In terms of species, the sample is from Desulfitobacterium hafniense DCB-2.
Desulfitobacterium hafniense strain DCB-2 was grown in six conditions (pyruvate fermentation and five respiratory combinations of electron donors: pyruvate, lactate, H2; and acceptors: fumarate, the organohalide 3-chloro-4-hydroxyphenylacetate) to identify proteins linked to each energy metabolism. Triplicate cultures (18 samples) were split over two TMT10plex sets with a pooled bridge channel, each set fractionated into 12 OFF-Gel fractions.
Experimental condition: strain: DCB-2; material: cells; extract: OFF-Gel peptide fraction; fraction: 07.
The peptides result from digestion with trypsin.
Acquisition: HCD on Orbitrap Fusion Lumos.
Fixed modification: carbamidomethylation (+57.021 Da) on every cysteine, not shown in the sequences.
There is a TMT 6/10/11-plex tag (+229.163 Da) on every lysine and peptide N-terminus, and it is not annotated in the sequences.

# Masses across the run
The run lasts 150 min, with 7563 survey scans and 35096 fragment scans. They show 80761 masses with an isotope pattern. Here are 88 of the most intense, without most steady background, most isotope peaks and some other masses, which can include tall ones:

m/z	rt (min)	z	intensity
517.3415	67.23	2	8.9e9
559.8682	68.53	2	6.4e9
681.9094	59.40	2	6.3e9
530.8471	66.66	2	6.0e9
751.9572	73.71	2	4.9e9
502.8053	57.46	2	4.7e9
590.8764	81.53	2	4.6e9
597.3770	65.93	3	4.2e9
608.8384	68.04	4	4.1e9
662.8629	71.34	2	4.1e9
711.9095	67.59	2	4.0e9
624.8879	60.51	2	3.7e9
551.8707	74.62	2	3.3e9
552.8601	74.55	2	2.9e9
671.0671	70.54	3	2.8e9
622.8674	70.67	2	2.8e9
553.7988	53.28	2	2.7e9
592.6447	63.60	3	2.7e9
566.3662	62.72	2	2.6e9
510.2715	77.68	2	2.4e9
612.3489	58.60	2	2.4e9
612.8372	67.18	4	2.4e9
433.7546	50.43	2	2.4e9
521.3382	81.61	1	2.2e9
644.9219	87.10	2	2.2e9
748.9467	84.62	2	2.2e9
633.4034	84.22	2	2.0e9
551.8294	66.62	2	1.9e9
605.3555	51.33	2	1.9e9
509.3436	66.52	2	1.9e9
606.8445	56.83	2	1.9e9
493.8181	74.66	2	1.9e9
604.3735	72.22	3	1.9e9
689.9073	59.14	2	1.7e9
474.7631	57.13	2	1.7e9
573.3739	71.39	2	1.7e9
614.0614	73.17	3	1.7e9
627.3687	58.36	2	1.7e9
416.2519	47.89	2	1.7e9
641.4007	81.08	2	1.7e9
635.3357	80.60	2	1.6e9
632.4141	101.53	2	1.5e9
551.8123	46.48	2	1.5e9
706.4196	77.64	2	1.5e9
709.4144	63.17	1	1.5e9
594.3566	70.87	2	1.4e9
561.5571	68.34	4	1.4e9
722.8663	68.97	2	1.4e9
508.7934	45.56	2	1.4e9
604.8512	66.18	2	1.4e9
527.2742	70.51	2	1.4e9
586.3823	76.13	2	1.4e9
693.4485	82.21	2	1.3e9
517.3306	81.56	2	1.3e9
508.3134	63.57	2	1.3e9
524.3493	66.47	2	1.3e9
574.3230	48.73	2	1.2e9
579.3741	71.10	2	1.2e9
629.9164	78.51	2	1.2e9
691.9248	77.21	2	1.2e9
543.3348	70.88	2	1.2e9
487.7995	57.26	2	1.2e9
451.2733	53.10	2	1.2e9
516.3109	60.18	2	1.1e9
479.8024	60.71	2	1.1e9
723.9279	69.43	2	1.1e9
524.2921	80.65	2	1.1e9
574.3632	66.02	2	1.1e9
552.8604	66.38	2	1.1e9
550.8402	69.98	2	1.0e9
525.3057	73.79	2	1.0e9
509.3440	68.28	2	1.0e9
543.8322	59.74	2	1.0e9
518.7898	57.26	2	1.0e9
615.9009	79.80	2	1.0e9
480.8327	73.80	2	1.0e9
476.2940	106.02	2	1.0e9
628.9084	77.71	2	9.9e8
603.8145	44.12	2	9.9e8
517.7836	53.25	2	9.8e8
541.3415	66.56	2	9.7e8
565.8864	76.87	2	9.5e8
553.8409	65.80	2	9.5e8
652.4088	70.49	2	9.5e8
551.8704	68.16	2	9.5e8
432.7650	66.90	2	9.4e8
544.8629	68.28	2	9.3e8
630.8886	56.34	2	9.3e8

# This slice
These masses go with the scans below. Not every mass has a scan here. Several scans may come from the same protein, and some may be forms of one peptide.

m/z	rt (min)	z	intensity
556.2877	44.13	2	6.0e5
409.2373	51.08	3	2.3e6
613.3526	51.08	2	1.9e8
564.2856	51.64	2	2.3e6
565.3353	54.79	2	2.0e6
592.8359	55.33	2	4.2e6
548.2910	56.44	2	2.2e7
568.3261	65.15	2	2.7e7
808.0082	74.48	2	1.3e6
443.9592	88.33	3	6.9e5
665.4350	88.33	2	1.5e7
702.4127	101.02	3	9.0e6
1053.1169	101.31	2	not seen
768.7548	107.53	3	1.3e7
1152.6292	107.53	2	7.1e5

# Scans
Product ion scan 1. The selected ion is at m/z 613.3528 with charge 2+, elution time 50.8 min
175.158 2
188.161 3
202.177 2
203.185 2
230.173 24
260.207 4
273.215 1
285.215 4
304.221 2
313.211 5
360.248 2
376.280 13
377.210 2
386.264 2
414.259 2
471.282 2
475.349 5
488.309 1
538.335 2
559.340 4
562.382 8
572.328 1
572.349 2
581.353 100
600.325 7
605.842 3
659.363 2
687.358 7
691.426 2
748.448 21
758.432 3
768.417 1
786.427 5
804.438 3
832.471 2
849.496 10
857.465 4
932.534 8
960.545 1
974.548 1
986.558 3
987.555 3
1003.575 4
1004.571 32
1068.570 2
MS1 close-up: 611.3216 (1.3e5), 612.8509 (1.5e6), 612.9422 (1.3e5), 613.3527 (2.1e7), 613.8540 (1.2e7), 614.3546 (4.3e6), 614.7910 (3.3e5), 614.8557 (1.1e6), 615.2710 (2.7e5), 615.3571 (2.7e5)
Annotated peaks: 376.28 is y1+, 475.35 is y2+, 562.38 is y3+, 691.43 is y4+, 748.45 is y5+, 849.50 is y6+, 377.21 is b1+, 832.47 is y6-NH3+, 414.26 is b2-CH4SO+, 471.28 is b3-CH4SO+, 600.33 is b4-CH4SO+, 687.36 is b5-CH4SO+, 786.43 is b6-CH4SO+, 581.35 is p-CH4SO++, 230.17 is tag ion
Matches:
  M[+15.9949]TGESVK	99%
From: Extracellular solute-binding protein family 5 (Dhaf_0337, B8G0Y5)

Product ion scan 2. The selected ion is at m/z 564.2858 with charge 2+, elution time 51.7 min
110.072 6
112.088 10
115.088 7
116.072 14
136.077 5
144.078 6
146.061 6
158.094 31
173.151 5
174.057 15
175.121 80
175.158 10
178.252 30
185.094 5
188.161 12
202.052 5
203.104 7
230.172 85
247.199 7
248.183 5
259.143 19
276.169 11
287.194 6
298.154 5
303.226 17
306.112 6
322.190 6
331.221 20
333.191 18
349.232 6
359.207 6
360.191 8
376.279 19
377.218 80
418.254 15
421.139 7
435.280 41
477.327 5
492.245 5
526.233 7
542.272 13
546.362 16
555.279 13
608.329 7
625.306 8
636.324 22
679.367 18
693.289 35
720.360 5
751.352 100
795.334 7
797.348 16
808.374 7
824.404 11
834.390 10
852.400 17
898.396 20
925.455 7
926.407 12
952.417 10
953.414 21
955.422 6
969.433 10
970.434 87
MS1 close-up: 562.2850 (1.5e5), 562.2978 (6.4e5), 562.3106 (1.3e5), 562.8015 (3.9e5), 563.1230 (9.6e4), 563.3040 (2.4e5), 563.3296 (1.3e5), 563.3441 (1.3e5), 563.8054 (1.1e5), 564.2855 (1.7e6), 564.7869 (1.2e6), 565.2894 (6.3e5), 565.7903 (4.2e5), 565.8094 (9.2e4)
Annotated peaks: 175.12 is y1+, 276.17 is y2+, 377.22 is y3+, 492.25 is y4+, 797.35 is y6+, 331.22 is b1+, 418.25 is b2+, 636.32 is b3+, 751.35 is b4+, 852.40 is b5+, 158.09 is y1-NH3+, 259.14 is y2-NH3+, 359.21 is y3-H2O+, 360.19 is y3-NH3+, 693.29 is y5-NH3+, 834.39 is b5-H2O+, 303.23 is a1+, 608.33 is a3+, 824.40 is a5+, 555.28 is p-H2O++, 185.09 is TT-H2O internal, 203.10 is TT internal, 306.11 is SW[+31.9898] internal, 421.14 is SW[+31.9898]D internal, 112.09 is Imm-R-NH3, 230.17 is tag ion
Matches:
  TSW[+31.9898]DTTR	90%
From: Extracellular solute-binding protein family 5 (Dhaf_0337, B8G0Y5)

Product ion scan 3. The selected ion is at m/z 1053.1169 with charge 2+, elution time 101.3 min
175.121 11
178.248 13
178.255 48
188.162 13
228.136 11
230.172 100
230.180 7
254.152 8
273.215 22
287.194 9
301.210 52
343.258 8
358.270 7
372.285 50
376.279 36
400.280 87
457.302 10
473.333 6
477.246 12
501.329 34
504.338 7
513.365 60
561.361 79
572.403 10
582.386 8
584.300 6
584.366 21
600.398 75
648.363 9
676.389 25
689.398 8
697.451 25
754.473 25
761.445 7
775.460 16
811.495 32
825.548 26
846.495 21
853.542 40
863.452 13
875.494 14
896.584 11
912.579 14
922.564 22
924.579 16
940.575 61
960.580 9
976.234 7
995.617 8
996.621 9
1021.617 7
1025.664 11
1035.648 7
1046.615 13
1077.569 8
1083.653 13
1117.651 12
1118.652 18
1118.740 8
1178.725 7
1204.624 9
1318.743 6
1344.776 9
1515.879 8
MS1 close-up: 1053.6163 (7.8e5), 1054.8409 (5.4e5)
Annotated peaks: 376.28 is y1+, 504.34 is y2+, 561.36 is y3+, 676.39 is y4+, 775.46 is y5+, 846.50 is y6+, 1046.62 is y8+, 1117.65 is y9+, 1344.78 is y11+, 301.21 is b1+, 400.28 is b2+, 501.33 is b3+, 648.36 is b4+, 761.45 is b5+, 875.49 is b6+, 358.27 is y1-H2O+, 584.37 is b4-CH4SO+, 697.45 is b5-CH4SO+, 811.50 is b6-CH4SO+, 924.58 is b7-CH4SO+, 995.62 is b8-CH4SO+, 273.22 is a1+, 372.29 is a2+, 473.33 is a3+, 230.17 is tag ion, 996.62 is b8-CH4SO+ M+1
Matches:
  AVTM[+15.9949]LNIASIAVDGQK	99%
From: Extracellular solute-binding protein family 5 (Dhaf_0337, B8G0Y5)

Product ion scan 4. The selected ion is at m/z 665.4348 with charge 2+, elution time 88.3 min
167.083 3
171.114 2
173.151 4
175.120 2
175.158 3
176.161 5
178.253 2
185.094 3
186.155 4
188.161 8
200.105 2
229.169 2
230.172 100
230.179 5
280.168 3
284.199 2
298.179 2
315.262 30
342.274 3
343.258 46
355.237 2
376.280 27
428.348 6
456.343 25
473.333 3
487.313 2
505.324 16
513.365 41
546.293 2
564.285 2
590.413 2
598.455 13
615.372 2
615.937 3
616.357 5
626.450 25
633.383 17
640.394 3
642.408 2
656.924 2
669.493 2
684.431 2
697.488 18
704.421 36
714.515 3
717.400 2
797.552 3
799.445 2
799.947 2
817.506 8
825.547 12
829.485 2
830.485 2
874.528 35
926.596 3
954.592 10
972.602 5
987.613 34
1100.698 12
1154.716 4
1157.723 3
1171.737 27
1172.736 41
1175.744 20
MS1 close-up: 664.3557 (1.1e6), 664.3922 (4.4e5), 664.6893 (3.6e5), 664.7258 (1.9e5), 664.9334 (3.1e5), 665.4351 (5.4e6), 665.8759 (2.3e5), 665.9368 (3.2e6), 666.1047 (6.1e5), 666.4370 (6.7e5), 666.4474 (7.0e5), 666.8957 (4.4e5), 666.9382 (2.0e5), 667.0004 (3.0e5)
Annotated peaks: 376.28 is y1+, 505.32 is y2+, 633.38 is y3+, 704.42 is y4+, 817.51 is y5+, 874.53 is y6+, 987.61 is y7+, 343.26 is b1+, 456.34 is b2+, 513.37 is b3+, 626.45 is b4+, 697.49 is b5+, 825.55 is b6+, 954.59 is b7+, 487.31 is y2-H2O+, 615.37 is y3-H2O+, 616.36 is y3-NH3+, 315.26 is a1+, 428.35 is a2+, 598.46 is a4+, 669.49 is a5+, 797.55 is a6+, 926.60 is a7+, 656.92 is p-NH3++, 171.11 is LG internal, 200.11 is AQ internal, 284.20 is LGI internal, 355.24 is LGIA internal, 230.17 is tag ion
Matches:
  LLGIAQEK	99%
From: ExsB family protein (Dhaf_1385, B8G2C3)

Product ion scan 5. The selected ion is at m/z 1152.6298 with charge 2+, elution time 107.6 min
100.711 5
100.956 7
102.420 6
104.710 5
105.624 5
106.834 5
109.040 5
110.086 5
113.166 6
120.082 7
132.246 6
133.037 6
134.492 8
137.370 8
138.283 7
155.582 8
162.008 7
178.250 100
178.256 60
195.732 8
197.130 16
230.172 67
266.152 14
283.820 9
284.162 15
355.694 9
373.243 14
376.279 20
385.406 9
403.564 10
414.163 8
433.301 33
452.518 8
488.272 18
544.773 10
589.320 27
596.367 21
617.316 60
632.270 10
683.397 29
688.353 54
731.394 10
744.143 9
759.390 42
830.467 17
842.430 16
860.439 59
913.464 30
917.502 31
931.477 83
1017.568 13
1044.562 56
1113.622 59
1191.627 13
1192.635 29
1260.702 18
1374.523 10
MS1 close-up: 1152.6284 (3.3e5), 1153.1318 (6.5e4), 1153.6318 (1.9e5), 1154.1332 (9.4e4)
Annotated peaks: 376.28 is y1+, 433.30 is y2+, 596.37 is y3+, 683.40 is y4+, 830.47 is y5+, 917.50 is y6+, 1113.62 is y8+, 1260.70 is y9+, 488.27 is b3+, 617.32 is b4+, 688.35 is b5+, 759.39 is b6+, 860.44 is b7+, 931.48 is b8+, 1044.56 is b9+, 1191.63 is b10+, 842.43 is b7-H2O+, 913.46 is b8-H2O+, 373.24 is a2+, 589.32 is a4+, 731.39 is a6+, 197.13 is PV internal, 266.15 is PVS-H2O internal, 284.16 is PVS internal, 120.08 is Imm-F, 230.17 is tag ion
Matches:
  GNSEAATAIFPVSFSYGK	99%
From: Extracellular solute-binding protein family 5 (Dhaf_0337, B8G0Y5)

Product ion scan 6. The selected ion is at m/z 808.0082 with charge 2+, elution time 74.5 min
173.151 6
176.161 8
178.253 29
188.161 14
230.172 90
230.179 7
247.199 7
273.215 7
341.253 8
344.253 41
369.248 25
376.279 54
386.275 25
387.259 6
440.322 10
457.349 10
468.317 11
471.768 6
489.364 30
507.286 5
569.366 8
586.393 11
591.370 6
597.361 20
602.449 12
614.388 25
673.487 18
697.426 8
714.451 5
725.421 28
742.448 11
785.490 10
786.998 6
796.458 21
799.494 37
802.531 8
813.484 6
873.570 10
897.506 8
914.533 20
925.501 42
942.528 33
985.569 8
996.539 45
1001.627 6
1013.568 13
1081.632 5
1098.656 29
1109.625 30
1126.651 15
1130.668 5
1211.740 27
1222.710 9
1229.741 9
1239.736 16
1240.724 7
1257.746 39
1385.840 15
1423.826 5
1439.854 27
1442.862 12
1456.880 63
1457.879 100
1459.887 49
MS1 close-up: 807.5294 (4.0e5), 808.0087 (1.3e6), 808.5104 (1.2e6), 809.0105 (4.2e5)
Annotated peaks: 376.28 is y1+, 489.36 is y2+, 602.45 is y3+, 673.49 is y4+, 802.53 is y5+, 873.57 is y6+, 1001.63 is y7+, 1130.67 is y8+, 1229.74 is y9+, 386.28 is b1+, 614.39 is b3+, 742.45 is b4+, 813.48 is b5+, 942.53 is b6+, 471.77 is b6++, 1013.57 is b7+, 507.29 is b7++, 1126.65 is b8+, 1239.74 is b9+, 1211.74 is y9-H2O+, 468.32 is b2-NH3+, 597.36 is b3-NH3+, 725.42 is b4-NH3+, 796.46 is b5-NH3+, 925.50 is b6-NH3+, 996.54 is b7-NH3+, 1109.63 is b8-NH3+, 1222.71 is b9-NH3+, 457.35 is a2+, 586.39 is a3+, 714.45 is a4+, 785.49 is a5+, 914.53 is a6+, 985.57 is a7+, 1098.66 is a8+, 799.49 is p-NH3++, 230.17 is tag ion
Matches:
  RVEQAEALLK	99%
From: ExsB family protein (Dhaf_1385, B8G2C3)

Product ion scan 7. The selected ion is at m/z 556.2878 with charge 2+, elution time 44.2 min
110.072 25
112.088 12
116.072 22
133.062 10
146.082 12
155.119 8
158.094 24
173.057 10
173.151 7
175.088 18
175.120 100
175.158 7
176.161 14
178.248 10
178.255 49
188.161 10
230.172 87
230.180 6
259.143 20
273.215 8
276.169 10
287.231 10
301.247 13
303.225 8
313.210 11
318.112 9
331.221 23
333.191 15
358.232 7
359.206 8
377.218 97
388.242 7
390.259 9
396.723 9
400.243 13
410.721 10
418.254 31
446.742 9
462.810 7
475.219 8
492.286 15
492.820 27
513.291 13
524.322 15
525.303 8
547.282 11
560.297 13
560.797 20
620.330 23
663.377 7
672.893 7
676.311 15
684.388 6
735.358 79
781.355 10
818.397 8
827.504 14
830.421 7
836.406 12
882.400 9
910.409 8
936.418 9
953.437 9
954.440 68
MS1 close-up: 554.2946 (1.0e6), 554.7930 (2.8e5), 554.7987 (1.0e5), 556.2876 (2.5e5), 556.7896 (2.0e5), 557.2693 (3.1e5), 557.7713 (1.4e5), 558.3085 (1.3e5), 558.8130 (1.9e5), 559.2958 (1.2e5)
Compared with scan 2, this peptide measures about 16.00 Da lighter. Recurring here: that scan's b1+, b2+, y1+, y2+ and y3+. Moved by the same mass: scan 2's b3+ to 620.33, b4+ to 735.36, b5+ to 836.41, y6+ to 781.36.
Annotated peaks: 175.12 is y1+, 276.17 is y2+, 377.22 is y3+, 781.36 is y6+, 331.22 is b1+, 418.25 is b2+, 620.33 is b3+, 735.36 is b4+, 836.41 is b5+, 158.09 is y1-NH3+, 259.14 is y2-NH3+, 359.21 is y3-H2O+, 475.22 is y4-NH3+, 676.31 is y5-H2O+, 400.24 is b2-H2O+, 818.40 is b5-H2O+, 303.23 is a1+, 390.26 is a2+, 547.28 is p-H2O++, 318.11 is W[+15.9949]D internal, 112.09 is Imm-R-NH3, 230.17 is tag ion
Matches:
  TSW[+15.9949]DTTR	90%
From: Extracellular solute-binding protein family 5 (Dhaf_0337, B8G0Y5)

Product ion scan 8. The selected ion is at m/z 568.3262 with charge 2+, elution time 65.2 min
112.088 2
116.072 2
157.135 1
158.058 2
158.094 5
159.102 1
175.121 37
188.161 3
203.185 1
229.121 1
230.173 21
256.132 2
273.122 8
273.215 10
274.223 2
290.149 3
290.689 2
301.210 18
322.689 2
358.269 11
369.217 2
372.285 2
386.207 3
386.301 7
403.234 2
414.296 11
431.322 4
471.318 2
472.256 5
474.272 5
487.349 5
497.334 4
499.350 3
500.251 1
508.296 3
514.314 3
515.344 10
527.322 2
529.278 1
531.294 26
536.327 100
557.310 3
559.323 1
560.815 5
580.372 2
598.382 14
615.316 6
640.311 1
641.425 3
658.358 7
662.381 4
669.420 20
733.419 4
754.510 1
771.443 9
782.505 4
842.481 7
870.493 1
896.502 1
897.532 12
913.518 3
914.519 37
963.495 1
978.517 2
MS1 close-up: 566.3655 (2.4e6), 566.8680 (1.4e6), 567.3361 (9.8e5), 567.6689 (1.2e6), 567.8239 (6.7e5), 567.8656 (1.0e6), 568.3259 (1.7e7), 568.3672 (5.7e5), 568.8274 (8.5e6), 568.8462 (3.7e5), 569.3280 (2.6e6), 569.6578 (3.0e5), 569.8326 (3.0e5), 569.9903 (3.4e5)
Annotated peaks: 175.12 is y1+, 290.15 is y2+, 403.23 is y3+, 474.27 is y4+, 301.21 is b1+, 414.30 is b2+, 515.34 is b3+, 662.38 is b4+, 733.42 is b5+, 158.09 is y1-NH3+, 273.12 is y2-NH3+, 386.21 is y3-NH3+, 557.31 is y5-CH4SO+, 658.36 is y6-CH4SO+, 771.44 is y7-CH4SO+, 497.33 is b3-H2O+, 598.38 is b4-CH4SO+, 669.42 is b5-CH4SO+, 782.51 is b6-CH4SO+, 897.53 is b7-CH4SO+, 273.22 is a1+, 386.30 is a2+, 487.35 is a3+, 536.33 is p-CH4SO++, 559.32 is p-H2O++, 112.09 is Imm-R-NH3, 230.17 is tag ion
Matches:
  AITM[+15.9949]AIDR	99%
From: Extracellular solute-binding protein family 5 (Dhaf_0337, B8G0Y5)

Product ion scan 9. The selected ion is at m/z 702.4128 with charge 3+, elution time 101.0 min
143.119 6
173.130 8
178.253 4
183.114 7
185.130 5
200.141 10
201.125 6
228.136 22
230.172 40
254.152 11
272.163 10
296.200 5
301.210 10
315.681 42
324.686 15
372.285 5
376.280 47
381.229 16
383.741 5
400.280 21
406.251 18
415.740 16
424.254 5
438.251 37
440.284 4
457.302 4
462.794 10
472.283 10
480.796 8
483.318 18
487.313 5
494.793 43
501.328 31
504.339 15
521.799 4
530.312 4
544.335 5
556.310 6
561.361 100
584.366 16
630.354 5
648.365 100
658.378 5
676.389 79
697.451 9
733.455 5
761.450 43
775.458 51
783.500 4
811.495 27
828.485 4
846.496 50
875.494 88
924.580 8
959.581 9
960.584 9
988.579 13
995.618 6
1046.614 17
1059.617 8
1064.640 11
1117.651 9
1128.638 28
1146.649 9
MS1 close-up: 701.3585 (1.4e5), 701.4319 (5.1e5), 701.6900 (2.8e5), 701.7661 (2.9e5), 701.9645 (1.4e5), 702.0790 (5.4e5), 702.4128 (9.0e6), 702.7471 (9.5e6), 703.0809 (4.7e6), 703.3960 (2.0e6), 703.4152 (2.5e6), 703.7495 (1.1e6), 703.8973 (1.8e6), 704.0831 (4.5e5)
The same neutral mass as scan 3, in a different charge state and at about the same time. The peaks in common include that scan's y1+, y2+, y3+, y4+, y5+, y6+, y8+ and y9+.
Annotated peaks: 376.28 is y1+, 504.34 is y2+, 561.36 is y3+, 676.39 is y4+, 775.46 is y5+, 846.50 is y6+, 959.58 is y7+, 1046.61 is y8+, 1117.65 is y9+, 301.21 is b1+, 400.28 is b2+, 501.33 is b3+, 648.37 is b4+, 761.45 is b5+, 875.49 is b6+, 988.58 is b7+, 1059.62 is b8+, 1146.65 is b9+, 487.31 is y2-NH3+, 544.34 is y3-NH3+, 658.38 is y4-H2O+, 828.49 is y6-H2O+, 483.32 is b3-H2O+, 584.37 is b4-CH4SO+, 630.35 is b4-H2O+, 697.45 is b5-CH4SO+, 811.50 is b6-CH4SO+, 924.58 is b7-CH4SO+, 995.62 is b8-CH4SO+, 1128.64 is b9-H2O+, 372.29 is a2+, 733.46 is a5+, 960.58 is a7+, 173.13 is VT-CO internal, 183.11 is VT-H2O internal, 185.13 is IA internal, 200.14 is LN-CO internal, 201.13 is VT internal, 228.14 is LN internal, 254.15 is IAS-H2O internal, 272.16 is IAS internal, 230.17 is tag ion
Matches:
  AVTM[+15.9949]LNIASIAVDGQK	99%
From: Extracellular solute-binding protein family 5 (Dhaf_0337, B8G0Y5)

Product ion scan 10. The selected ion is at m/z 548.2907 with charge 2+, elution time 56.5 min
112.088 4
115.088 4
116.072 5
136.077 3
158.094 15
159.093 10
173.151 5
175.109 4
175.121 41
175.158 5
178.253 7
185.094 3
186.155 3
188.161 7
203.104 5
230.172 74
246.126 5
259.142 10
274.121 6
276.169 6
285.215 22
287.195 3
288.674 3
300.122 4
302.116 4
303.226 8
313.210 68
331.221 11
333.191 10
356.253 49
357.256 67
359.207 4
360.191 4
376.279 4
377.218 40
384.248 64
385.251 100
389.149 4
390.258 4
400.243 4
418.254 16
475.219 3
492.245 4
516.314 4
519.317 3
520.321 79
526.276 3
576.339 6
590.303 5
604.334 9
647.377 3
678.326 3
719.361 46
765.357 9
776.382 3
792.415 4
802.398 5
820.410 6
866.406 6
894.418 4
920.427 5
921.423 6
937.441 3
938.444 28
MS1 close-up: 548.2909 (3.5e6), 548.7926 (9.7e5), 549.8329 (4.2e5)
Relative to scan 7, the neutral mass is about 15.99 Da lighter. The peaks in common include scan 7's b1+, b2+, y1+, y2+ and y3+. Shifted by that mass: that scan's b3+ to 604.33, b4+ to 719.36, b5+ to 820.41, y6+ to 765.36.
Annotated peaks: 175.12 is y1+, 276.17 is y2+, 377.22 is y3+, 492.25 is y4+, 678.33 is y5+, 765.36 is y6+, 331.22 is b1+, 418.25 is b2+, 604.33 is b3+, 719.36 is b4+, 820.41 is b5+, 158.09 is y1-NH3+, 259.14 is y2-NH3+, 359.21 is y3-H2O+, 360.19 is y3-NH3+, 475.22 is y4-NH3+, 400.24 is b2-H2O+, 802.40 is b5-H2O+, 303.23 is a1+, 390.26 is a2+, 576.34 is a3+, 792.42 is a5+, 389.15 is SWD internal, 112.09 is Imm-R-NH3, 159.09 is Imm-W, 230.17 is tag ion
Matches:
  TSWDTTR	99%
From: Extracellular solute-binding protein family 5 (Dhaf_0337, B8G0Y5)

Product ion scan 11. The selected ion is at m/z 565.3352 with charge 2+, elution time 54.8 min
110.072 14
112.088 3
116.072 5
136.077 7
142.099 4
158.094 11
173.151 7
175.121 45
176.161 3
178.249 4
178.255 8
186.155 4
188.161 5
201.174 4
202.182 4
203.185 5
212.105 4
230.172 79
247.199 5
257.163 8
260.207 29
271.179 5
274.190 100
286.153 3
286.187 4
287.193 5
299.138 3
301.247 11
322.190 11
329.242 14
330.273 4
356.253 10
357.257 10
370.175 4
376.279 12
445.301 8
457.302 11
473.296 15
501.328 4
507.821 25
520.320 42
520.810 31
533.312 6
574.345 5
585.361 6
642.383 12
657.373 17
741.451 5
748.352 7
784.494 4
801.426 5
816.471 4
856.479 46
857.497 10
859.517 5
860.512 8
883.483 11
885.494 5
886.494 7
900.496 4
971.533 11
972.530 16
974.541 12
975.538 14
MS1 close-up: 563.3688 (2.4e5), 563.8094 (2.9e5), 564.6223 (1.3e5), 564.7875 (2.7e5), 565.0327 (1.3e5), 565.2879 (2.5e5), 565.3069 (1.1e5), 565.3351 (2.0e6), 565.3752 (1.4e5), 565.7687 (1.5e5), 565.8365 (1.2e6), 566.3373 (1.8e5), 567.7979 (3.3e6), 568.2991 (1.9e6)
Annotated peaks: 175.12 is y1+, 274.19 is y2+, 801.43 is y7+, 329.24 is b1+, 457.30 is b2+, 585.36 is b3+, 642.38 is b4+, 741.45 is b5+, 856.48 is b6+, 158.09 is y1-NH3+, 257.16 is y2-NH3+, 301.25 is a1+, 112.09 is Imm-R-NH3, 230.17 is tag ion
Matches:
  VQQGVDVR	99%
From: Cardiolipin synthase (Dhaf_1291, B8G229)

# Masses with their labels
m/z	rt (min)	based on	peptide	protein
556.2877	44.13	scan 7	TSW[+15.9949]DTTR	Extracellular solute-binding protein family 5 (B8G0Y5)
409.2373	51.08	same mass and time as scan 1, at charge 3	M[+15.9949]TGESVK	Extracellular solute-binding protein family 5 (B8G0Y5)
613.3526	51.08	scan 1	M[+15.9949]TGESVK	Extracellular solute-binding protein family 5 (B8G0Y5)
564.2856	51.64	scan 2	TSW[+31.9898]DTTR	Extracellular solute-binding protein family 5 (B8G0Y5)
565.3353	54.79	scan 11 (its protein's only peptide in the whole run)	VQQGVDVR	Cardiolipin synthase (B8G229) (rests on one peptide)
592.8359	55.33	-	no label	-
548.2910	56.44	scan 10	TSWDTTR	Extracellular solute-binding protein family 5 (B8G0Y5)
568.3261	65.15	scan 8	AITM[+15.9949]AIDR	Extracellular solute-binding protein family 5 (B8G0Y5)
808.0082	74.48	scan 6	RVEQAEALLK	ExsB family protein (B8G2C3)
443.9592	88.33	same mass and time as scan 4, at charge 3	LLGIAQEK	ExsB family protein (B8G2C3)
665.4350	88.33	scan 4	LLGIAQEK	ExsB family protein (B8G2C3)
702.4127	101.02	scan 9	AVTM[+15.9949]LNIASIAVDGQK	Extracellular solute-binding protein family 5 (B8G0Y5)
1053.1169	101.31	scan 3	AVTM[+15.9949]LNIASIAVDGQK	Extracellular solute-binding protein family 5 (B8G0Y5)
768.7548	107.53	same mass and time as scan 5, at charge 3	GNSEAATAIFPVSFSYGK	Extracellular solute-binding protein family 5 (B8G0Y5)
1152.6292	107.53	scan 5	GNSEAATAIFPVSFSYGK	Extracellular solute-binding protein family 5 (B8G0Y5)

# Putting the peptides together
- Scans 1, 2, 3, 5, 7, 8, 9 and 10: 5 peptides of Extracellular solute-binding protein family 5 (Dhaf_0337, B8G0Y5). These scans cover residues 63-69, 117-123, 136-151, 291-298 and 308-325 of its 521 residues.
- Scans 4 and 6: 2 peptides of ExsB family protein (Dhaf_1385, B8G2C3). These scans cover residues 104-111 and 191-200 of its 267 residues.